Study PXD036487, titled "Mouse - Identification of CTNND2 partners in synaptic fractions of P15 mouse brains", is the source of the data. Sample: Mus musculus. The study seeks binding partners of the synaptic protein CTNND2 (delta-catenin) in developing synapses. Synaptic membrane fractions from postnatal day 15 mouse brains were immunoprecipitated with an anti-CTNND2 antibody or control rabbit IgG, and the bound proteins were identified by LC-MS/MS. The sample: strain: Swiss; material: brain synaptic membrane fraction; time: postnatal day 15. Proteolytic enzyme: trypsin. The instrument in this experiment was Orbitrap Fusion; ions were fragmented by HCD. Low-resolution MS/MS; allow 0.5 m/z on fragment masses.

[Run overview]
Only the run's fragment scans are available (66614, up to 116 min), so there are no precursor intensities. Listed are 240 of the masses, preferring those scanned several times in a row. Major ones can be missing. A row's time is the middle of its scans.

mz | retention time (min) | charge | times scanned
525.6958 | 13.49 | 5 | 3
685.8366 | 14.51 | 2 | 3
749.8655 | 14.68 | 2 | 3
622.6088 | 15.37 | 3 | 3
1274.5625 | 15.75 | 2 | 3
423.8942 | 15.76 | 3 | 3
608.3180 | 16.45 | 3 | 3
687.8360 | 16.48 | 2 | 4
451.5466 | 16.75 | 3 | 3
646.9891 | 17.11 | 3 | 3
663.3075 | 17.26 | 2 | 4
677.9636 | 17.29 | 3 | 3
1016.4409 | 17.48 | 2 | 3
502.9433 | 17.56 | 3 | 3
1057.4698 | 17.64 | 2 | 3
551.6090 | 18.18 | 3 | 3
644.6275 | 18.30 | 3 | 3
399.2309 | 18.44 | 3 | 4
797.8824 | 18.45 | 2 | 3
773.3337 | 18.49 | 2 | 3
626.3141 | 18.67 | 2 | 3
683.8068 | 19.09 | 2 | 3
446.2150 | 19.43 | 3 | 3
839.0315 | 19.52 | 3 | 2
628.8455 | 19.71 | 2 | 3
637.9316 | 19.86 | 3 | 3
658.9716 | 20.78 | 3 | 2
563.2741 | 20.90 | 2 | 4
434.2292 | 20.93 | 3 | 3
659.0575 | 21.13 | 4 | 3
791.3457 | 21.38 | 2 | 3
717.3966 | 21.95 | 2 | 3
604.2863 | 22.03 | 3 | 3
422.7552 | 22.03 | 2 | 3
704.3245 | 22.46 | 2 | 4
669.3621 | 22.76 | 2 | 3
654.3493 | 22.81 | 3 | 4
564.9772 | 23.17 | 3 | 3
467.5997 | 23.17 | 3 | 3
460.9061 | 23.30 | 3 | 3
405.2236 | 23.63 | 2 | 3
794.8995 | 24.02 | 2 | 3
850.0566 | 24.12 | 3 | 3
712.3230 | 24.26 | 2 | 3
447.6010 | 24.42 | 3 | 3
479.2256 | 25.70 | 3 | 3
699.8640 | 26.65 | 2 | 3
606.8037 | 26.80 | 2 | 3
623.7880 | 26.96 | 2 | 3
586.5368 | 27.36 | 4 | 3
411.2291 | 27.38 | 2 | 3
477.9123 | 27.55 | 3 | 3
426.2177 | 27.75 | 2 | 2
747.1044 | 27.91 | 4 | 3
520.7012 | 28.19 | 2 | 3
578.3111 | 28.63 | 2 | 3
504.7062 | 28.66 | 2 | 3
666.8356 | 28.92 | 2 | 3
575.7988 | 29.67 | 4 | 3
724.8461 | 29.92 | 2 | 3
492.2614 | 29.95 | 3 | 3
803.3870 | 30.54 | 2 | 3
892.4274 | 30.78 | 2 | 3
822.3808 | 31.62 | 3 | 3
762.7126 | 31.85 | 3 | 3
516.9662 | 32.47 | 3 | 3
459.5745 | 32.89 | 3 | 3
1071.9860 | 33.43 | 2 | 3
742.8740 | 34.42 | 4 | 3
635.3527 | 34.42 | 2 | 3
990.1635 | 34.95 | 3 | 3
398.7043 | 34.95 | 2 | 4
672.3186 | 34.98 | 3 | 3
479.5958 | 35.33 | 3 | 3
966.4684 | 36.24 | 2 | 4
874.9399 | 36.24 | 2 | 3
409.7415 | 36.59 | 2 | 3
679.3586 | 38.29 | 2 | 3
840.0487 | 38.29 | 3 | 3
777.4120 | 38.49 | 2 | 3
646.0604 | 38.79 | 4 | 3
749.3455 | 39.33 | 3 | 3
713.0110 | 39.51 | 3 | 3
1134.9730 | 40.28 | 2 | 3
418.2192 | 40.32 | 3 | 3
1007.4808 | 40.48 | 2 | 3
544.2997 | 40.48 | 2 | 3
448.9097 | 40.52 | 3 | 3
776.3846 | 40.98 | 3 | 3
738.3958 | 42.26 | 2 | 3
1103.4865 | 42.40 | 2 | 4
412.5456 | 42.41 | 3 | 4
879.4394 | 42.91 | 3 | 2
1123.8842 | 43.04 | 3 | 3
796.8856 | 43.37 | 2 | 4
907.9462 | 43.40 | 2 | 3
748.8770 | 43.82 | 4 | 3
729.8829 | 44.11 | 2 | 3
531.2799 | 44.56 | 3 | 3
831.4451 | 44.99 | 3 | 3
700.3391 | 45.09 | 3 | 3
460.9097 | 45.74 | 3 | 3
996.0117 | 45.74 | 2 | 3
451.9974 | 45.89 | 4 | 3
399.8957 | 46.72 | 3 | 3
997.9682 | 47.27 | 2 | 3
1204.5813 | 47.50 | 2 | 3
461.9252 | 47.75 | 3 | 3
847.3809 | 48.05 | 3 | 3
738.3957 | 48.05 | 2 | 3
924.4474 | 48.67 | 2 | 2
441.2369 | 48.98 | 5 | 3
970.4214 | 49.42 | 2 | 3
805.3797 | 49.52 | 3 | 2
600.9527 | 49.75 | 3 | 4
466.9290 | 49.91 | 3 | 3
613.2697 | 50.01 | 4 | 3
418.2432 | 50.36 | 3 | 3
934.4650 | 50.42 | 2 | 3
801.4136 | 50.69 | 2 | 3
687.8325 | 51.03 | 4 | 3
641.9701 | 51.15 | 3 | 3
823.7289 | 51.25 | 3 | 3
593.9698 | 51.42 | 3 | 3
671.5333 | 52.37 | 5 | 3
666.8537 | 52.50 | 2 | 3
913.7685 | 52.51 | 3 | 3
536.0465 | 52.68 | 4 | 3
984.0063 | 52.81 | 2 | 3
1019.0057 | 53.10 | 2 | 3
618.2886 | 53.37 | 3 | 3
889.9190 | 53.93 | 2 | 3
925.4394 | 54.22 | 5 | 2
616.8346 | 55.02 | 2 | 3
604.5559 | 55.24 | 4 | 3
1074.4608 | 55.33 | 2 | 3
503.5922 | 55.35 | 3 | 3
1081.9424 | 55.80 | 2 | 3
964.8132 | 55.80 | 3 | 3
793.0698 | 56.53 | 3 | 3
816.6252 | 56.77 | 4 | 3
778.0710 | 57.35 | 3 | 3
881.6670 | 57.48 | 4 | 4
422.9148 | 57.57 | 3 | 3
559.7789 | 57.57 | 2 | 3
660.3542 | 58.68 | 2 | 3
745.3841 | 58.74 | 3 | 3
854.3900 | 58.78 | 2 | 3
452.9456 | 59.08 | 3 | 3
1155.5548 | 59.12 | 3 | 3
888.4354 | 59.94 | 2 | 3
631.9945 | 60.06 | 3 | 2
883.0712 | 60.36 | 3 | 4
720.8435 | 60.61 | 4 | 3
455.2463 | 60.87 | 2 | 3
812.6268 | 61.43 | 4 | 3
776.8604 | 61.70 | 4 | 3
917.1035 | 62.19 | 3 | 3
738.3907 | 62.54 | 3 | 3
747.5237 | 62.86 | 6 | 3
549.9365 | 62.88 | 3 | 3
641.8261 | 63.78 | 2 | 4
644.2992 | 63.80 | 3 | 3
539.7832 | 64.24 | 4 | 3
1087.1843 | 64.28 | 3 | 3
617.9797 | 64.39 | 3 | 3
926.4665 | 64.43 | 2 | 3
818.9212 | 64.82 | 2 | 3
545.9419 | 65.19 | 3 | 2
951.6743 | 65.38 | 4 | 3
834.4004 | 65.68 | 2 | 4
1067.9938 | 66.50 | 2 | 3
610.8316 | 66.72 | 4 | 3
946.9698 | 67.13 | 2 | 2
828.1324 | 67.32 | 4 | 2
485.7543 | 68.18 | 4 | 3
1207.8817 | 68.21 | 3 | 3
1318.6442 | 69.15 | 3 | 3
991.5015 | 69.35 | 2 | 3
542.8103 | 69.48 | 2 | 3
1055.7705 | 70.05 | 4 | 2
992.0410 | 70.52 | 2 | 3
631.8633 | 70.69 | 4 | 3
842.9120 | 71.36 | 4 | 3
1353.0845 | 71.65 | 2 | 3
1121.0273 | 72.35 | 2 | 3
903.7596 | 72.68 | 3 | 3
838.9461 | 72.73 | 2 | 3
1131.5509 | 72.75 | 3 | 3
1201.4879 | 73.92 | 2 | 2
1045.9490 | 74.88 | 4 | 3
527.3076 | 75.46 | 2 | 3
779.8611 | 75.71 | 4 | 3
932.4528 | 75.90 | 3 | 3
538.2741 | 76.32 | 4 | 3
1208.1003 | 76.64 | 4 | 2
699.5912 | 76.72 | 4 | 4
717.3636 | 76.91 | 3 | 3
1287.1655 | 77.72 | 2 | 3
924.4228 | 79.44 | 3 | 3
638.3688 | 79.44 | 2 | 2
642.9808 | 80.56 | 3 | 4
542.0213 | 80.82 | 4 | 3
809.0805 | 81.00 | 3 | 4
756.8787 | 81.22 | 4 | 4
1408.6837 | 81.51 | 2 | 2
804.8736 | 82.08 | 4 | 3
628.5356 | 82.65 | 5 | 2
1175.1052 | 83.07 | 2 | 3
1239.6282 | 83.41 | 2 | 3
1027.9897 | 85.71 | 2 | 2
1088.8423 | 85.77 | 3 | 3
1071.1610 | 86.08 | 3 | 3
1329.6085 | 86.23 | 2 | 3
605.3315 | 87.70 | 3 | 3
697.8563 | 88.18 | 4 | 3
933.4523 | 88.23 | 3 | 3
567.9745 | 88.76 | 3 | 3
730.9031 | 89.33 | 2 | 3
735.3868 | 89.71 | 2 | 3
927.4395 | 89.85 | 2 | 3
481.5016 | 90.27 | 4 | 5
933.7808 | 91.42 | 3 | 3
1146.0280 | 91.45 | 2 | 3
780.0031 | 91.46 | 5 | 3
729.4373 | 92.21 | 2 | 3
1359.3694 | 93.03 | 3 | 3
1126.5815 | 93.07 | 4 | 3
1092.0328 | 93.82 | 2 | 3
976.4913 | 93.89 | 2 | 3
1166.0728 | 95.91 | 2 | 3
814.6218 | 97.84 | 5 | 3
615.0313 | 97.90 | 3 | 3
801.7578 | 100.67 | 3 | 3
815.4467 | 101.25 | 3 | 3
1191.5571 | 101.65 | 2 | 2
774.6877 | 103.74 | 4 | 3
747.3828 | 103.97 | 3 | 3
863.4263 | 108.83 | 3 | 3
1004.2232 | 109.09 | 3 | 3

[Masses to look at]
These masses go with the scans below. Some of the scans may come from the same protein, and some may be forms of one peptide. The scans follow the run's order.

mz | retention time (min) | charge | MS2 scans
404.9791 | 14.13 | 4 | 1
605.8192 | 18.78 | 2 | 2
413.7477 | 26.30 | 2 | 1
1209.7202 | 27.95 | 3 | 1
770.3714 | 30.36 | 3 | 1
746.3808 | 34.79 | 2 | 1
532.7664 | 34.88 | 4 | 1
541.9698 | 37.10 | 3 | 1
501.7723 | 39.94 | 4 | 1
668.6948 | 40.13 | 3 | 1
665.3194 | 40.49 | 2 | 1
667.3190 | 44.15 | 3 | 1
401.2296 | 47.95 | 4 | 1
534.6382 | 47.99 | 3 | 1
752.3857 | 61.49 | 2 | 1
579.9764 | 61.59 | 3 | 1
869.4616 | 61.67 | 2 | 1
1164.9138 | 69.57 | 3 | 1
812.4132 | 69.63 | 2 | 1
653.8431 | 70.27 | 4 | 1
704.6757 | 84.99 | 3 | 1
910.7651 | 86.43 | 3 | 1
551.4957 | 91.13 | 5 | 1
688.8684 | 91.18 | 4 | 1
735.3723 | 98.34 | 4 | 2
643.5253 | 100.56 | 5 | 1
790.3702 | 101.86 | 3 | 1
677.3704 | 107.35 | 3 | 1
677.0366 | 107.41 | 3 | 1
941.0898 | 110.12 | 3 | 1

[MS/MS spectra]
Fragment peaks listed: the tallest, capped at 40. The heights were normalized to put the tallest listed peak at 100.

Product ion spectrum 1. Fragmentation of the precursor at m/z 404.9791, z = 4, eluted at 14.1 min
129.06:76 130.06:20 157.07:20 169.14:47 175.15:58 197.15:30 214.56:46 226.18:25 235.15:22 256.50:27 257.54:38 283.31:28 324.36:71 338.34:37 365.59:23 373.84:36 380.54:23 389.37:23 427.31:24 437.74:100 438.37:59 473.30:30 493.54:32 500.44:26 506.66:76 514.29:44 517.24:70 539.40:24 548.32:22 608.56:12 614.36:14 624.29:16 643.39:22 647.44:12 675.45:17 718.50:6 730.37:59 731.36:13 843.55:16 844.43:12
Peaks accounted for:
- y(1), 175.15
- y(5), 514.29
- y(6), 643.39
- y(7), 730.37
- y(7)^2+, 365.59
- y(8), 843.55
- y(10)^2+, 539.40
- y(14)^3+, 506.66
- b(2), 157.07
- b(4), 427.31
- a(2), 129.06
- y(7) 13C, 731.36
Leading candidate: VGNRIPHLSEGPKGR
Certainty: 99%
Next best: -

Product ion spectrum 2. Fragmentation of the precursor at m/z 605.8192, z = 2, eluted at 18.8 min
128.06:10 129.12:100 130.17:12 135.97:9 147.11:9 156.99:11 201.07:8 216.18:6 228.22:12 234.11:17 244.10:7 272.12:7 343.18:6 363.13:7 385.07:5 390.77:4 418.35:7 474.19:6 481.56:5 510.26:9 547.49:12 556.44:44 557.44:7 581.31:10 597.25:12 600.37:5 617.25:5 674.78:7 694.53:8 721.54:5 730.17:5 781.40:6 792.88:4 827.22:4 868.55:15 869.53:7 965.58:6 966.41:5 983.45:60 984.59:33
Peaks accounted for:
- y(1), 147.11
- y(2), 234.11
- y(3), 363.13
- y(4), 510.26
- y(5), 581.31
- y(7), 781.40
- y(8), 868.55
- y(9), 983.45
- y(10)^2+, 556.44
- b(2), 228.22
- b(3), 343.18
- y(1)-18, 129.12
- y(2)-18, 216.18
- y(9)-18, 965.58
- y(10)-18^2+, 547.49
- y(8) 13C, 869.53
- y(9) 13C, 984.59
Leading candidate: VKDSSLAFESK
Certainty: 99%
Next best: -

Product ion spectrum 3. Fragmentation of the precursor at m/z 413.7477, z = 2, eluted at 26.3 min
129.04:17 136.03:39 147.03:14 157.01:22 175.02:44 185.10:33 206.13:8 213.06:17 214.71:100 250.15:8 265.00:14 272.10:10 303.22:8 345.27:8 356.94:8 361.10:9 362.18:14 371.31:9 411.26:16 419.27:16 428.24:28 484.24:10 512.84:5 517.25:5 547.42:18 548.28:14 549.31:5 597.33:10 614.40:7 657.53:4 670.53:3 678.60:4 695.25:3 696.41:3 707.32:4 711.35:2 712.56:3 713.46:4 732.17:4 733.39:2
Peaks accounted for: -
Leading candidate: no confident match

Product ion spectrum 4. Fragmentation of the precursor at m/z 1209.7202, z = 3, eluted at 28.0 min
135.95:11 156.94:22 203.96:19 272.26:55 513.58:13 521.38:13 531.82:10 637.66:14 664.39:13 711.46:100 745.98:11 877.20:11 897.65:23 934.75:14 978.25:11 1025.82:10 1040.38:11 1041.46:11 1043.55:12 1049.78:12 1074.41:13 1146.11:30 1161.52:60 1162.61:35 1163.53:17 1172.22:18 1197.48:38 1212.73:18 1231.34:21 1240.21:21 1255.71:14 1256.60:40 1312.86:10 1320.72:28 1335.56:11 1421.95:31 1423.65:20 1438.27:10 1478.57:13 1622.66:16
Peaks accounted for:
- y(12), 1255.71
- immonium Y, 135.95
Leading candidate: LALVFLACVVLSILAIYAGVIKTAFAPPDIPVCLL
Certainty: 30%
Next best: anything else (confidence 70%)

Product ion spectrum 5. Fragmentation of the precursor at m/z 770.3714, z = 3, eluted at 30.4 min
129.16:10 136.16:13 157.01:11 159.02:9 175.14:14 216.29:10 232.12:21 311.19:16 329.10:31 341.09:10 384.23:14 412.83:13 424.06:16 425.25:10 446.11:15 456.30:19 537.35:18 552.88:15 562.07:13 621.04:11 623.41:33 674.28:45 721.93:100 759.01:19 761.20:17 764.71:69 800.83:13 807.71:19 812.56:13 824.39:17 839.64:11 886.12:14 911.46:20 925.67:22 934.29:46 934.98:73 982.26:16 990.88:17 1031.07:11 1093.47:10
Peaks accounted for:
- y(1), 175.14
- y(2), 232.12
- y(4), 446.11
- y(7)^2+, 384.23
- y(8), 824.39
- y(8)^2+, 412.83
- y(12)^2+, 621.04
- y(16)^3+, 552.88
- y(17)^2+, 886.12
- y(18)^2+, 934.29
- y(18)^3+, 623.41
- y(19)^2+, 990.88
- b(3), 329.10
- y(1)-18, 157.01
- y(11)-18, 1093.47
- b(3)-18, 311.19
- b(8)^2+ or y(9)^2+, 456.30
- y(9) or b(8), 911.46
Leading candidate: QSLLPDKEGTEEASGPSHVDGR
Certainty: 99%
Next best: -

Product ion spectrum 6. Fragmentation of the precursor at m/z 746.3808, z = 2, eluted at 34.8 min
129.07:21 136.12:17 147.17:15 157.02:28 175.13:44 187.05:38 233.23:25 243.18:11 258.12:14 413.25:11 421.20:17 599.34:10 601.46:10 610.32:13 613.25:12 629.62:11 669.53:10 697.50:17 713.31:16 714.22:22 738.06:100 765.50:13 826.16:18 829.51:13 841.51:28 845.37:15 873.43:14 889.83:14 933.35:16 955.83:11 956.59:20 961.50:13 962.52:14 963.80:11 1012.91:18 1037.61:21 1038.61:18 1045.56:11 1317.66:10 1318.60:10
Peaks accounted for:
- y(1), 175.13
- b(8), 961.50
- b(11), 1317.66
- y(1)-18, 157.02
- y(11)-17, 1318.60
- a(1), 129.07
Leading candidate: RALQEFSELNER
Certainty: 60%
Next best: anything else (confidence 40%)

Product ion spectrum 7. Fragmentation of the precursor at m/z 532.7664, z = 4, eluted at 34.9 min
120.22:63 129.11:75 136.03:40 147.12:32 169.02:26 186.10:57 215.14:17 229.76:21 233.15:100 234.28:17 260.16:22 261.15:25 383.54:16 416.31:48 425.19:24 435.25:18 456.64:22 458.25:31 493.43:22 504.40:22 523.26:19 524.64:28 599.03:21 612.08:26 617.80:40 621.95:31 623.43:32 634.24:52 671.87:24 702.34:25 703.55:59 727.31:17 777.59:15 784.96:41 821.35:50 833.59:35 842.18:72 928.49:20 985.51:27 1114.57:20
Peaks accounted for:
- y(1), 147.12
- y(3), 416.31
- y(6), 702.34
- y(8), 928.49
- y(9), 985.51
- y(9)^2+, 493.43
- y(10), 1114.57
- y(11)^2+, 621.95
- y(12)^2+, 703.55
- y(13)^2+, 784.96
- y(14)^2+, 842.18
- y(16)^3+, 623.43
- b(2), 261.15
- y(1)-18, 129.11
- a(2), 233.15
- immonium F, 120.22
- immonium Y, 136.03
Leading candidate: FLGQNYYKEGPEGNDIRK
Certainty: 99%
Next best: -

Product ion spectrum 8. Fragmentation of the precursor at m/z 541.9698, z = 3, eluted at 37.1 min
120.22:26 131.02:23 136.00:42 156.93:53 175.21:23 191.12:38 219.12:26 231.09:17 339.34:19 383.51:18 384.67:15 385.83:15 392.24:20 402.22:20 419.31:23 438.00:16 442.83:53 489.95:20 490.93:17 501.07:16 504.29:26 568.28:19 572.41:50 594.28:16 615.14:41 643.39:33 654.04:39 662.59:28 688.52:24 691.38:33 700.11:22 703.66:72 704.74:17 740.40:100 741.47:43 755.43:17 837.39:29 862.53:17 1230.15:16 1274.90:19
Peaks accounted for:
- y(1), 175.21
- y(3), 402.22
- y(5), 572.41
- y(6), 643.39
- y(7), 740.40
- y(8), 837.39
- y(8)^2+, 419.31
- y(12)^2+, 654.04
- y(13)^2+, 703.66
- b(2), 219.12
- b(8)^2+, 442.83
- a(2), 191.12
- immonium F, 120.22
- y(7) 13C, 741.47
Leading candidate: AFVDRTPPPAAVVQR
Certainty: 99%
Next best: -

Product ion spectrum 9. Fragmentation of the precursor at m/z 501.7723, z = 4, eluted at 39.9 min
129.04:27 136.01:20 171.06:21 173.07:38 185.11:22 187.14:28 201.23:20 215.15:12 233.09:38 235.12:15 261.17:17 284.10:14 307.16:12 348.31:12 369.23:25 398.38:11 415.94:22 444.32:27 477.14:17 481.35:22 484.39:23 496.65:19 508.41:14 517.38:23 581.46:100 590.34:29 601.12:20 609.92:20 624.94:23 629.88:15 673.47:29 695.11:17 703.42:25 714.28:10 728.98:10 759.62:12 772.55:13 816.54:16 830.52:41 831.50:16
Peaks accounted for:
- y(7), 830.52
- y(7)^2+, 415.94
- y(8)^2+, 484.39
- y(10)^2+, 581.46
- y(11)^2+, 624.94
- y(12)^2+, 673.47
- y(14)^2+, 772.55
- b(2), 201.23
- y(1)-18, 129.04
- a(2), 173.07
- immonium Y, 136.01
- y(7) 13C, 831.50
Leading candidate: LSPYPTPSPPHPLYPGRK
Certainty: 90%
Next best: -

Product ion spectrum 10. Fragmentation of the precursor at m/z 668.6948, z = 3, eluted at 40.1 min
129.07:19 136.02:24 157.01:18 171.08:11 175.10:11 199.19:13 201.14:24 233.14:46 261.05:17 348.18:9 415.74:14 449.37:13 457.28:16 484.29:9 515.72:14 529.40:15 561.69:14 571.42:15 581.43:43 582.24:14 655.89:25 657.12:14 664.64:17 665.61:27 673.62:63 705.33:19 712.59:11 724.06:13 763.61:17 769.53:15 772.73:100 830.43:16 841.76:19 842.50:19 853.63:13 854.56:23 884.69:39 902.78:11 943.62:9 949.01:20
The same neutral mass as scan 9, at another charge and at about the same time. The peaks in common include that scan's b(2), y(7), y(7)^2+, y(8)^2+, y(10)^2+, y(12)^2+ and y(14)^2+.
Peaks accounted for:
- y(4), 457.28
- y(7), 830.43
- y(7)^2+, 415.74
- y(8)^2+, 484.29
- y(10)^2+, 581.43
- y(12)^2+, 673.62
- y(12)^3+, 449.37
- y(13)^2+, 724.06
- y(14)^2+, 772.73
- y(16)^2+, 902.78
- b(2), 201.14
- y(1)-18, 129.07
- y(14)-18^2+, 763.61
- b(16)-18^2+, 842.50
- immonium Y, 136.02
Leading candidate: LSPYPTPSPPHPLYPGRK
Certainty: 99%
Next best: -

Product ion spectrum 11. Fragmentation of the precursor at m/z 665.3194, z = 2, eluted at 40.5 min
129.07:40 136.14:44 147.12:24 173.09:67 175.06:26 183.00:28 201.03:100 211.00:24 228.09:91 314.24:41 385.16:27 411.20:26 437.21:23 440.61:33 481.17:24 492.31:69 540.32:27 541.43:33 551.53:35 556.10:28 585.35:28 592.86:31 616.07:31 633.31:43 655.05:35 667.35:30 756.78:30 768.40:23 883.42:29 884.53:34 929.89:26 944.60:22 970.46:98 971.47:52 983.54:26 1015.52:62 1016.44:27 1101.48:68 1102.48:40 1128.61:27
Peaks accounted for:
- y(1), 175.06
- y(3), 411.20
- y(4), 540.32
- y(6), 768.40
- y(6)^2+, 385.16
- y(7), 883.42
- y(8), 970.46
- y(9), 1101.48
- y(9)^2+, 551.53
- b(2), 228.09
- b(2)-17, 211.00
- y(8) 13C, 971.47
- y(9) 13C, 1102.48
Leading candidate: LNMSDLDEHVR with an M+1 precursor
Certainty: 99%
Next best: -

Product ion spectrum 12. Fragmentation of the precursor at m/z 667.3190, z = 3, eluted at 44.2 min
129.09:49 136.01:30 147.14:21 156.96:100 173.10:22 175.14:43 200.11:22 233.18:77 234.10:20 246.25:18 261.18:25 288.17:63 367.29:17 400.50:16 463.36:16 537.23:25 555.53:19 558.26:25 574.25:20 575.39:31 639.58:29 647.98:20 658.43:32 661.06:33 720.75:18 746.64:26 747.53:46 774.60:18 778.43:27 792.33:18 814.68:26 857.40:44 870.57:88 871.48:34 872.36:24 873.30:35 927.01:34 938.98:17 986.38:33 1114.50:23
Compared with scan 7, this peptide measures about 128.10 Da lighter. Recurring here: scan 7's b(2). Moved by the same mass, divided by the ion's charge: that scan's y(3) to 288.17 (y(2) here), y(6) to 574.25 (y(5) here), y(9) to 857.40 (y(8) here), y(10) to 986.38 (y(9) here), y(11)^2+ to 558.26 (y(10)^2+ here).
Peaks accounted for:
- y(1), 175.14
- y(2), 288.17
- y(5), 574.25
- y(8), 857.40
- y(9), 986.38
- y(10), 1114.50
- y(10)^2+, 558.26
- y(11)^2+, 639.58
- y(12)^2+, 720.75
- y(15)^2+, 870.57
- y(16)^2+, 927.01
- b(2), 261.18
- a(2), 233.18
- immonium Y, 136.01
Leading candidate: FLGQNYYKEGPEGNDIR
Certainty: 99%
Next best: -

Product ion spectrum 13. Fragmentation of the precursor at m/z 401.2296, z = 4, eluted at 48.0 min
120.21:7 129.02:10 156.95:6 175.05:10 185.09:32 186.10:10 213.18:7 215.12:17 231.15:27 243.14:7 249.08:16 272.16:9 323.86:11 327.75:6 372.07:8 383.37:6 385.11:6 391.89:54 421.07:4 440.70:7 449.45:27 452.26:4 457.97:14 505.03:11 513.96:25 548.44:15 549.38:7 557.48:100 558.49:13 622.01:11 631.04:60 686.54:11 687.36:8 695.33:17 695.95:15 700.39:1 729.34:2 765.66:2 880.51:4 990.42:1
Peaks accounted for:
- y(1), 175.05
- y(2), 272.16
- y(3), 385.11
- y(5)^2+, 327.75
- y(6)^2+, 391.89
- y(7)^2+, 449.45
- y(8)^2+, 513.96
- y(9)^2+, 557.48
- y(9)^3+, 372.07
- y(10)^2+, 631.04
- y(10)^3+, 421.07
- y(11)^2+, 695.33
- b(2), 213.18
- y(7)-17, 880.51
- y(8)-18^2+, 505.03
- y(10)-18^2+, 622.01
- y(11)-18^2+, 686.54
- a(2), 185.09
- y(9)-18^2+ or a(5), 548.44
- immonium F, 120.21
Leading candidate: VIEFSEDKIRIPR
Certainty: 99%
Next best: -

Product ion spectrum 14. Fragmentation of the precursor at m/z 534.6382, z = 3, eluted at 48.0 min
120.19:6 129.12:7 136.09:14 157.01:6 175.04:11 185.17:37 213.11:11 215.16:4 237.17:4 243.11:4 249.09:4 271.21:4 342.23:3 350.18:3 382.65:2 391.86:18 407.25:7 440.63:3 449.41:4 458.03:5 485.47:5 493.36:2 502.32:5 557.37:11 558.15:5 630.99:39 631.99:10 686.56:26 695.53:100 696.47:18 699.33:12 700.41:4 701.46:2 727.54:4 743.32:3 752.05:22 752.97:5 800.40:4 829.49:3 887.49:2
The same neutral mass as scan 13, in a different charge state and at about the same time. The peaks in common include scan 13's b(2), y(1), y(6)^2+, y(7)^2+, y(9)^2+, y(10)^2+ and y(11)^2+.
Peaks accounted for:
- y(1), 175.04
- y(4)^2+, 271.21
- y(6)^2+, 391.86
- y(7)^2+, 449.41
- y(9)^2+, 557.37
- y(10)^2+, 630.99
- y(11)^2+, 695.53
- y(12)^2+, 752.05
- b(2), 213.11
- b(3), 342.23
- y(11)-18^2+, 686.56
- a(2), 185.17
- immonium F, 120.19
Leading candidate: VIEFSEDKIRIPR
Certainty: 99%
Next best: -

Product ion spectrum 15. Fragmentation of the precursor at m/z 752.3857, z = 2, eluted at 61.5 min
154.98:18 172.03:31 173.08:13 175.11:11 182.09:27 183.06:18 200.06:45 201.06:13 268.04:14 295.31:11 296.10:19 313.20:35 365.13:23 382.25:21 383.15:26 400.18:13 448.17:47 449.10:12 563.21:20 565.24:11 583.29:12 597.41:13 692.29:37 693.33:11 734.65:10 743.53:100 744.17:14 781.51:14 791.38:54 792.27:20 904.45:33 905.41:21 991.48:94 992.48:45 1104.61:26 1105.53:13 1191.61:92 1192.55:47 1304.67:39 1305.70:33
Peaks accounted for:
- y(1), 175.11
- y(4), 448.17
- y(5), 563.21
- y(6), 692.29
- y(7), 791.38
- y(8), 904.45
- y(9), 991.48
- y(10), 1104.61
- y(11), 1191.61
- y(12), 1304.67
- b(2), 200.06
- b(3), 313.20
- b(4), 400.18
- b(2)-18, 182.09
- b(3)-18, 295.31
- b(3)-17, 296.10
- b(4)-18, 382.25
- b(4)-17, 383.15
- b(6)-17, 583.29
- a(2), 172.03
- p-18^2+, 743.53
- p-17^2+, 744.17
- y(4) 13C, 449.10
- y(6) 13C, 693.33
- y(7) 13C, 792.27
- y(8) 13C, 905.41
- y(9) 13C, 992.48
- y(10) 13C, 1105.53
- y(11) 13C, 1192.55
- y(12) 13C, 1305.70
Leading candidate: QAISLSLVEDGSER
Certainty: 99%
Next best: -

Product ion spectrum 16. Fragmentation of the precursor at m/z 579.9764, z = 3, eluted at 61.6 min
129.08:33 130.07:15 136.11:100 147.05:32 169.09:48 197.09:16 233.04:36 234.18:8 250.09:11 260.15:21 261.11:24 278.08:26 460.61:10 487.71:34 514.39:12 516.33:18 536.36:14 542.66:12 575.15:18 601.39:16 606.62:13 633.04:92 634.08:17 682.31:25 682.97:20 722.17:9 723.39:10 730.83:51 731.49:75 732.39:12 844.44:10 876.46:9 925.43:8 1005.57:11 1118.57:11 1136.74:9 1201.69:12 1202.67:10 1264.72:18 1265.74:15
Peaks accounted for:
- y(1), 147.05
- y(2), 260.15
- y(4), 536.36
- y(7)^2+, 460.61
- y(9), 1136.74
- y(11), 1264.72
- y(11)^2+, 633.04
- y(12)^2+, 682.31
- y(13)^2+, 730.83
- y(13)^3+, 487.71
- b(2), 278.08
- y(1)-18, 129.08
- y(8)-18^2+, 516.33
- y(9)-18, 1118.57
- b(2)-17, 261.11
- a(2), 250.09
- immonium Y, 136.11
- y(11) 13C, 1265.74
Leading candidate: YNPVGASELRDLYLK
Certainty: 99%
Next best: -

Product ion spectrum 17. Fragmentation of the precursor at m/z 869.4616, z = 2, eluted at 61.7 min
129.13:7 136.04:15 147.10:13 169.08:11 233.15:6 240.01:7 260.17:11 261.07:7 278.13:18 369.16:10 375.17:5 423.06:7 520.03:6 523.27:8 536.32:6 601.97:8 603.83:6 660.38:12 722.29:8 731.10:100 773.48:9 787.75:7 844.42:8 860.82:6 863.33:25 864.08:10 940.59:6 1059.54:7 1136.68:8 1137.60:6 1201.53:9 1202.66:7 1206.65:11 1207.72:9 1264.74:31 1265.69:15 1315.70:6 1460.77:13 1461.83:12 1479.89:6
The same neutral mass as scan 16, in a different charge state and at about the same time. The peaks in common include scan 16's b(2), y(1), y(2), y(4), y(9), y(11) and y(13)^2+.
Peaks accounted for:
- y(1), 147.10
- y(2), 260.17
- y(4), 536.32
- y(9), 1136.68
- y(10), 1207.72
- y(11), 1264.74
- y(13), 1460.77
- y(13)^2+, 731.10
- b(2), 278.13
- b(3), 375.17
- b(11)^2+, 601.97
- b(12), 1315.70
- y(1)-18, 129.13
- a(10), 1059.54
- y(9) 13C, 1137.60
- y(11) 13C, 1265.69
- y(13) 13C, 1461.83
Leading candidate: YNPVGASELRDLYLK
Certainty: 99%
Next best: -

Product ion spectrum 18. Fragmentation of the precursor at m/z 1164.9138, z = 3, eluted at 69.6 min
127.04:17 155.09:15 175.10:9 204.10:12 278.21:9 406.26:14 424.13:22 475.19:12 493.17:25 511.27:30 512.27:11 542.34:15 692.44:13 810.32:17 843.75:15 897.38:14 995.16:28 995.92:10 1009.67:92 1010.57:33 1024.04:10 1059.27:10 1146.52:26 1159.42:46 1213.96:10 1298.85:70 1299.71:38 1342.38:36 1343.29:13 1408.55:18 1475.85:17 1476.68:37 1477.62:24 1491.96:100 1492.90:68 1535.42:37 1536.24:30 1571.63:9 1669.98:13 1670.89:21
Peaks accounted for:
- y(1), 175.10
- y(5), 692.44
- y(13), 1476.68
- y(19)^2+, 1009.67
- y(20)^2+, 1059.27
- y(25)^2+, 1298.85
- y(26)^2+, 1342.38
- y(29)^2+, 1491.96
- y(29)^3+, 995.16
- y(30)^2+, 1535.42
- y(30)^3+, 1024.04
- y(33)^2+, 1669.98
- b(2), 155.09
- b(5), 424.13
- b(6), 511.27
- b(10), 897.38
- b(16), 1475.85
- b(6)-18, 493.17
- a(2), 127.04
- b(9) or y(23)^3+, 810.32
- b(6) 13C, 512.27
- y(13) 13C, 1477.62
Leading candidate: GPPTASPAMSPATPLVPGATSKPGPAPYAMPEYQR
Certainty: 90%
Next best: -

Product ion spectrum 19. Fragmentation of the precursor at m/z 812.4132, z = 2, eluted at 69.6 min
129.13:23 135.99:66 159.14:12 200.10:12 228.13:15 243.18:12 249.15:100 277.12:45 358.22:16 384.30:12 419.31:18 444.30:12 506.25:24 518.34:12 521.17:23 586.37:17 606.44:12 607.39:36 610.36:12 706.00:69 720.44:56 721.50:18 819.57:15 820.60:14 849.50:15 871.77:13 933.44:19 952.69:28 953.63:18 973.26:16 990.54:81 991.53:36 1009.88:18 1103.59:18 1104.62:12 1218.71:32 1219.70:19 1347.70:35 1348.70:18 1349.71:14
Peaks accounted for:
- y(4), 419.31
- y(5), 506.25
- y(6), 607.39
- y(7), 720.44
- y(8), 819.57
- y(9), 933.44
- y(10), 990.54
- y(11), 1103.59
- y(12), 1218.71
- y(13), 1347.70
- b(2), 277.12
- b(4), 521.17
- y(1)-18, 129.13
- y(2)-18, 200.10
- a(2), 249.15
- a(5), 606.44
- y(7) 13C, 721.50
- y(10) 13C, 991.53
- y(11) 13C, 1104.62
- y(12) 13C, 1219.70
- y(13) 13C, 1348.70
Leading candidate: YLEDLGNVLTSSNAK
Certainty: 99%
Next best: -

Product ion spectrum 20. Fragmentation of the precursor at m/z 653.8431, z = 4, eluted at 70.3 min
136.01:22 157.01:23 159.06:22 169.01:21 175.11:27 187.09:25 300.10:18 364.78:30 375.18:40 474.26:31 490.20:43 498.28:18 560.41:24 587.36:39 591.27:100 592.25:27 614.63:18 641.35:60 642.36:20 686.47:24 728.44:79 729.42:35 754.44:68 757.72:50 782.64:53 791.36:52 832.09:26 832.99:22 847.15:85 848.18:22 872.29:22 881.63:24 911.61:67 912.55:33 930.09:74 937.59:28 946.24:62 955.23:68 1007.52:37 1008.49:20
Peaks accounted for:
- y(1), 175.11
- y(3), 375.18
- y(4), 490.20
- y(5), 591.27
- y(7), 791.36
- y(14)^2+, 832.09
- y(15)^2+, 881.63
- y(16)^2+, 930.09
- b(5), 641.35
- b(6), 754.44
- b(13)^2+, 782.64
- b(14)^2+, 847.15
- b(15)^2+, 911.61
- b(16)^2+, 955.23
- y(1)-18, 157.01
- y(5) 13C, 592.25
- b(5) 13C, 642.36
Leading candidate: ELRLEIPVSRLEQEESLTDAER
Certainty: 99%
Next best: -

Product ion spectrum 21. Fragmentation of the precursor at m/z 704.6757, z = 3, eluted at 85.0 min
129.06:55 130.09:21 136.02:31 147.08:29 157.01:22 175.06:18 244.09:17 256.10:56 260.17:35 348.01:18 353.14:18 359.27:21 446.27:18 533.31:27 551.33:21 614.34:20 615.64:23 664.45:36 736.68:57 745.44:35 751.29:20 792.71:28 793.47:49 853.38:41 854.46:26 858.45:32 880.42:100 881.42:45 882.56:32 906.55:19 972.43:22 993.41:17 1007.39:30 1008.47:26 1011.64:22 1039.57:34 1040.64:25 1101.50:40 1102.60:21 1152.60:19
Peaks accounted for:
- y(1), 147.08
- y(2), 260.17
- y(5), 664.45
- y(6), 793.47
- y(7), 880.42
- y(8), 1011.64
- b(5), 614.34
- b(6), 745.44
- b(7), 858.45
- b(8), 972.43
- b(9), 1101.50
- b(9)^2+, 551.33
- y(1)-18, 129.06
- b(14)-18^2+, 853.38
- y(7) 13C, 881.42
- b(9) 13C, 1102.60
Leading candidate: FSLHEMLNEMSEFKELK
Certainty: 99%
Next best: -

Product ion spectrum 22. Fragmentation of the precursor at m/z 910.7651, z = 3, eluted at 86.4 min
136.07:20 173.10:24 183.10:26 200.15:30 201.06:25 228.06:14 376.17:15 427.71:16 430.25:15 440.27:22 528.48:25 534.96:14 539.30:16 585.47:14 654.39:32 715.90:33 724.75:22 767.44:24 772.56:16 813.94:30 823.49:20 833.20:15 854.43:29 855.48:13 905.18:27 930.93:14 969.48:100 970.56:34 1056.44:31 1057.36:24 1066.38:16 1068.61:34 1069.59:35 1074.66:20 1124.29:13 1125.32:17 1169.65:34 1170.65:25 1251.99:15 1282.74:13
Peaks accounted for:
- y(4), 440.27
- y(5), 539.30
- y(6), 654.39
- y(7), 767.44
- y(8), 854.43
- y(8)^2+, 427.71
- y(9), 969.48
- y(10), 1068.61
- y(10)^2+, 534.96
- y(11), 1169.65
- y(11)^2+, 585.47
- y(12), 1282.74
- y(22)^2+, 1251.99
- b(2), 228.06
- b(12)^2+, 724.75
- b(9)-17, 1056.44
- b(12)-18^2+, 715.90
- a(2), 200.15
- b(13)-18^2+ or y(14)-17^2+, 772.56
- p-18^3+, 905.18
- immonium Y, 136.07
- y(8) 13C, 855.48
- y(9) 13C, 970.56
- b(9)-17 13C, 1057.36
Leading candidate: QVFDSLHMDPYDLTVDSLDVHAGR
Certainty: 90%
Next best: -

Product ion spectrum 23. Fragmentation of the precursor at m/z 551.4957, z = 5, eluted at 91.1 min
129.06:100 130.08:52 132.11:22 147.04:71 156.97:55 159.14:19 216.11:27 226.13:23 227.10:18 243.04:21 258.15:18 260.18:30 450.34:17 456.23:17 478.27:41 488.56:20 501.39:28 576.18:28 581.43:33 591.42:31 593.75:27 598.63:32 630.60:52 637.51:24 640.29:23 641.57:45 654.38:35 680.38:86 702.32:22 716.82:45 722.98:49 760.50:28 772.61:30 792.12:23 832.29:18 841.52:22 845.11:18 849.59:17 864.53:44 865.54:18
Peaks accounted for:
- y(1), 147.04
- y(2), 260.18
- y(4), 478.27
- y(5), 591.42
- y(7), 864.53
- y(8)^2+, 501.39
- y(12)^2+, 680.38
- y(14)^2+, 772.61
- y(16)^3+, 598.63
- y(17)^3+, 641.57
- y(19)^3+, 722.98
- b(2), 216.11
- b(11)^2+, 640.29
- y(1)-18, 129.06
- b(4)-17, 456.23
- y(20)^3+ or y(6)-17, 760.50
- immonium W, 159.14
- y(7) 13C, 865.54
Leading candidate: TNQELEDKLHALASLSHSWIFAIK with an M+2 precursor
Certainty: 99%
Next best: -

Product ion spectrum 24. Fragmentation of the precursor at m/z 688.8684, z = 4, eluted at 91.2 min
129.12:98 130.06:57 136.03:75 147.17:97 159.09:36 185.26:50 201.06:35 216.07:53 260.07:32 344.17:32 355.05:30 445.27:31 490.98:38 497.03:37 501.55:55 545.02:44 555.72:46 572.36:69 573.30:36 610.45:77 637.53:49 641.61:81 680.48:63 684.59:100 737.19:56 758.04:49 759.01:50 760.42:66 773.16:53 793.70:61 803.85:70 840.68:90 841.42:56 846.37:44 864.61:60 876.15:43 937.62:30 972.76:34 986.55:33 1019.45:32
Peaks accounted for:
- y(1), 147.17
- y(2), 260.07
- y(7), 864.61
- y(12)^2+, 680.48
- y(13)^2+, 737.19
- y(15)^2+, 841.42
- y(17)^3+, 641.61
- y(18)^2+, 1019.45
- y(22)^3+, 846.37
- b(2), 216.07
- b(3), 344.17
- b(16)^2+, 876.15
- b(20)^3+, 759.01
- y(1)-18, 129.12
- immonium W, 159.09
Leading candidate: TNQELEDKLHALASLSHSWIFAIK with an M+1 precursor
Certainty: 99%
Next best: -

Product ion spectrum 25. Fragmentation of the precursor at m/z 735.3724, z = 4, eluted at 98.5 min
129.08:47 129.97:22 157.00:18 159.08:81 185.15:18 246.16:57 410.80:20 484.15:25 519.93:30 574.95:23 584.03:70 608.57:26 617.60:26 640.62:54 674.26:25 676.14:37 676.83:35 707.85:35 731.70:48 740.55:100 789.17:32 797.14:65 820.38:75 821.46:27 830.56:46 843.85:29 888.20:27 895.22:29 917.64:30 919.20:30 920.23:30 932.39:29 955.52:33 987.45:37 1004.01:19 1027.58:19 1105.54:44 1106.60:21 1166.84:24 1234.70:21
Peaks accounted for:
- y(2), 246.16
- y(7), 820.38
- y(8), 919.20
- y(9), 1105.54
- y(10)^2+, 617.60
- y(14)^2+, 830.56
- b(8)^2+, 484.15
- b(9)^2+, 519.93
- b(10)^2+, 584.03
- b(11)^2+, 640.62
- b(12)^2+, 676.14
- b(13)^2+, 740.55
- b(14)^2+, 797.14
- b(16)^2+, 917.64
- y(1)-18, 157.00
- b(10)-18^2+, 574.95
- y(7)^2+ or b(7)-18^2+, 410.80
- b(17)^3+ or y(11)^2+, 674.26
- immonium W, 159.08
- y(7) 13C, 821.46
- y(9) 13C, 1106.60
Leading candidate: KESVAHWEAQIAEIIQWVSDEKDAR
Certainty: 99%
Next best: -

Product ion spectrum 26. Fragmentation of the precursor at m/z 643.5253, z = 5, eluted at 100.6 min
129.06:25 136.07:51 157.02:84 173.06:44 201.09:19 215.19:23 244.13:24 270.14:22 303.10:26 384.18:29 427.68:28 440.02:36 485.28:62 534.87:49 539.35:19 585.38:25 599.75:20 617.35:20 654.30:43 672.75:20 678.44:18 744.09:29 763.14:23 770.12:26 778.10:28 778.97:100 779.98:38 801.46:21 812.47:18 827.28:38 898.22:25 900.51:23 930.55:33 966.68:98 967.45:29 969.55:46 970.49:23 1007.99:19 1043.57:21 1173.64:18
Relative to scan 22, this peptide measures about 483.32 Da heavier. Recurring here: that scan's y(4), y(5), y(6), y(8)^2+, y(9), y(10)^2+ and y(11)^2+. Moved by the same mass, divided by the ion's charge: scan 22's b(12)^2+ to 966.68 (b(16)^2+ here).
Peaks accounted for:
- y(3), 303.10
- y(4), 440.02
- y(5), 539.35
- y(5)^2+, 270.14
- y(6), 654.30
- y(7)^2+, 384.18
- y(8)^2+, 427.68
- y(9), 969.55
- y(9)^2+, 485.28
- y(10)^2+, 534.87
- y(11)^2+, 585.38
- b(2), 215.19
- b(10), 1173.64
- b(13)^2+, 778.97
- b(14)^2+, 827.28
- b(16)^2+, 966.68
- y(1)-18, 157.02
- b(9)-17, 1043.57
- immonium Y, 136.07
- y(9) 13C, 970.49
Leading candidate: ITLRQVFDSLHMDPYDLTVDSLDVHAGR
Certainty: 99%
Next best: -

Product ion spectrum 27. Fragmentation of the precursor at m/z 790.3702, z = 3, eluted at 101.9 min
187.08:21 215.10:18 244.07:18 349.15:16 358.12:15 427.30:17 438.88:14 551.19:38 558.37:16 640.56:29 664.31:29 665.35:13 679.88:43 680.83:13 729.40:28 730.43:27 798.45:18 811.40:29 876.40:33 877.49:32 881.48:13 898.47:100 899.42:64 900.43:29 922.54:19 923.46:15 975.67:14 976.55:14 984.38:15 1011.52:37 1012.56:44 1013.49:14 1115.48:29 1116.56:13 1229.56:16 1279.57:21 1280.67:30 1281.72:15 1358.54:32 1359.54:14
Peaks accounted for:
- y(3), 349.15
- y(5), 551.19
- y(6), 664.31
- y(7), 811.40
- y(8), 898.47
- y(9), 1011.52
- b(6), 798.45
- b(8), 1012.56
- b(9), 1115.48
- b(9)^2+, 558.37
- b(10), 1229.56
- b(11), 1358.54
- b(7)-18 or y(8)-17, 881.48
- y(6) 13C, 665.35
- b(8) 13C, 1013.49
- b(9) 13C, 1116.56
- b(11) 13C, 1359.54
Leading candidate: MAFRYETLCNELSFLSDAMK
Certainty: 99%
Next best: -

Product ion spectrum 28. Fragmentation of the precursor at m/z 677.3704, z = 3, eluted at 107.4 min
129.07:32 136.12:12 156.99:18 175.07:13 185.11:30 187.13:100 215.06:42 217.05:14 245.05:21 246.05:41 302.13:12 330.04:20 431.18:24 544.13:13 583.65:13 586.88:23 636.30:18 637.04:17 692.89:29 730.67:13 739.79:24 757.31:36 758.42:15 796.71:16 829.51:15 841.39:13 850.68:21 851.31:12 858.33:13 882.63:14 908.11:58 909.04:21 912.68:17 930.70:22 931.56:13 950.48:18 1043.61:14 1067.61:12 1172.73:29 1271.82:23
Peaks accounted for:
- y(1), 175.07
- y(2), 246.05
- y(7), 829.51
- y(8), 930.70
- y(9), 1043.61
- y(10), 1172.73
- y(10)^2+, 586.88
- y(11), 1271.82
- y(11)^2+, 636.30
- y(12)^2+, 692.89
- y(13)^2+, 757.31
- y(14)^2+, 850.68
- y(15)^2+, 908.11
- b(2), 215.06
- b(3), 330.04
- a(2), 187.13
- a(3), 302.13
- y(8) 13C, 931.56
Leading candidate: TLDWEIVELTNKLLDAR with an M+1 precursor
Certainty: 99%
Next best: -

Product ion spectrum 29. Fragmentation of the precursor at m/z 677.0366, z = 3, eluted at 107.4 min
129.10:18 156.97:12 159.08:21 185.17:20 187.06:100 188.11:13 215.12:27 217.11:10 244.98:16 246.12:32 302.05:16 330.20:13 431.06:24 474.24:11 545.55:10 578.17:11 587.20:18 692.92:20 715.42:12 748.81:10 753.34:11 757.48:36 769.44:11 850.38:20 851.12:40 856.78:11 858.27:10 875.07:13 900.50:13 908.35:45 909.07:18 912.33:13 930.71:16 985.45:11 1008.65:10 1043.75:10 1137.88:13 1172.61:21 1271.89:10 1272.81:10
Peaks accounted for:
- y(2), 246.12
- y(4), 474.24
- y(6), 715.42
- y(10), 1172.61
- y(12)^2+, 692.92
- y(13)^2+, 757.48
- y(14)^2+, 850.38
- y(15)^2+, 908.35
- b(2), 215.12
- b(3), 330.20
- b(13)-18^2+, 769.44
- a(2), 187.06
- y(5) or y(10)^2+, 587.20
- immonium W, 159.08
Leading candidate: TLDWEIVELTNKLLDAR
Certainty: 99%
Next best: -

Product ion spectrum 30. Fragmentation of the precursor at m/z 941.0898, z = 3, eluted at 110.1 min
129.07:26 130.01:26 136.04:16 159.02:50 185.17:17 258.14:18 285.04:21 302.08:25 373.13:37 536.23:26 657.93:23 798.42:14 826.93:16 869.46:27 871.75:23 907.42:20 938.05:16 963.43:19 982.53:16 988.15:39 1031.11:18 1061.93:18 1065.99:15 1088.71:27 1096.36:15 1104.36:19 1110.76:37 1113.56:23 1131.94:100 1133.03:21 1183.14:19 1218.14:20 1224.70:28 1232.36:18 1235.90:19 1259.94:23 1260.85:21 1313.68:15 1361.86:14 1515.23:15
Peaks accounted for:
- y(4), 536.23
- y(6), 798.42
- y(7), 869.46
- y(8), 982.53
- y(9), 1113.56
- y(11), 1313.68
- y(17)^2+, 988.15
- y(20)^2+, 1131.94
- y(21)^2+, 1224.70
- y(22)^2+, 1259.94
- b(2), 302.08
- b(3), 373.13
- y(1)-18, 129.07
- y(1)-17, 130.01
- immonium Y, 136.04
- immonium W, 159.02
Leading candidate: WDAWSSLGDMTKEEAMIAYVEEMK with an M+1 precursor
Certainty: 90%
Next best: -

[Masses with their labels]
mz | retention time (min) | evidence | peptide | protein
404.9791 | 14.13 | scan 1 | VGNRIPHLSEGPKGR | a variant or close relative of Acbd5
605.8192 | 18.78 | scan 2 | VKDSSLAFESK | Cdc42bpb
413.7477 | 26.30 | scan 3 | unknown | -
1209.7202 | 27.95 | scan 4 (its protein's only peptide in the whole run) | LALVFLACVVLSILAIYAGVIKTAFAPPDIPVCLL (only a guess) | Slc12a7, if the peptide is right (rests on one peptide)
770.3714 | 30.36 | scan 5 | QSLLPDKEGTEEASGPSHVDGR | Tjap1
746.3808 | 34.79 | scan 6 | RALQEFSELNER (uncertain) | Cdc42bpb, if the peptide is right
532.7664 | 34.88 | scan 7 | FLGQNYYKEGPEGNDIRK | Ampd3
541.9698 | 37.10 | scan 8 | AFVDRTPPPAAVVQR | Tjap1
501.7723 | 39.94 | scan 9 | LSPYPTPSPPHPLYPGRK | Tjap1
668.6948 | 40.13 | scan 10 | LSPYPTPSPPHPLYPGRK | Tjap1
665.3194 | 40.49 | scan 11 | LNMSDLDEHVR with an M+1 precursor | Ampd3
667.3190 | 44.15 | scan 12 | FLGQNYYKEGPEGNDIR | Ampd3
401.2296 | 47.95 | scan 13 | VIEFSEDKIRIPR | Tjap1
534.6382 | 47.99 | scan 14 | VIEFSEDKIRIPR | Tjap1
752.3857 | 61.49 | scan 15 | QAISLSLVEDGSER | Tjap1
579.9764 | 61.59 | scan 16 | YNPVGASELRDLYLK | Ampd3 (or a close relative)
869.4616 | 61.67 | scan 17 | YNPVGASELRDLYLK | Ampd3 (or a close relative)
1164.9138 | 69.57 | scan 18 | GPPTASPAMSPATPLVPGATSKPGPAPYAMPEYQR | Ampd3
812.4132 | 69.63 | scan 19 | YLEDLGNVLTSSNAK | a variant or close relative of Acbd5
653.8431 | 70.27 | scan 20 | ELRLEIPVSRLEQEESLTDAER | Tjap1
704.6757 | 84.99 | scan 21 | FSLHEMLNEMSEFKELK | Ampd3
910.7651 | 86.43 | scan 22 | QVFDSLHMDPYDLTVDSLDVHAGR | Ampd3
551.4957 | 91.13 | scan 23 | TNQELEDKLHALASLSHSWIFAIK with an M+2 precursor | Tjap1
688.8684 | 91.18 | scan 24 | TNQELEDKLHALASLSHSWIFAIK with an M+1 precursor | Tjap1
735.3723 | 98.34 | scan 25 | KESVAHWEAQIAEIIQWVSDEKDAR | Cdc42bpb
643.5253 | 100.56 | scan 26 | ITLRQVFDSLHMDPYDLTVDSLDVHAGR | Ampd3
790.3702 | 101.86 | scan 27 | MAFRYETLCNELSFLSDAMK | Ampd3
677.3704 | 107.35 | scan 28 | TLDWEIVELTNKLLDAR with an M+1 precursor | Tjap1
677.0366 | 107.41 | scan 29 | TLDWEIVELTNKLLDAR | Tjap1
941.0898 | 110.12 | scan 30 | WDAWSSLGDMTKEEAMIAYVEEMK with an M+1 precursor | Acbd5

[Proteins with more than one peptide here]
- Scans 1, 19 and 30: 3 peptides of Acyl-CoA-binding domain-containing protein 5 (Acbd5, Q5XG73) or of its close relatives.
- Scans 2 and 25: 2 peptides of Serine/threonine-protein kinase MRCK beta (Cdc42bpb, Q7TT50). These scans cover residues 808-832 and 900-910 of its 1713 residues. Scan 6 may belong here too.
- Scans 5, 8, 9, 10, 13, 14, 15, 20, 23, 24, 28 and 29: 8 peptides of Tight junction-associated protein 1 (Tjap1, Q9DCD5). These scans cover residues 20-41, 108-131, 139-155, 308-338, 351-364, 412-426 and 489-510 of its 549 residues.
- Scans 7, 11, 12, 16, 17, 18, 21, 22, 26 and 27: 9 peptides of AMP deaminase 3 (Ampd3, O08739). These scans cover residues 8-18, 98-132, 284-300, 352-379, 392-406, 713-730 and 738-757 of its 766 residues. 1 of the peptides could also come from a close relative.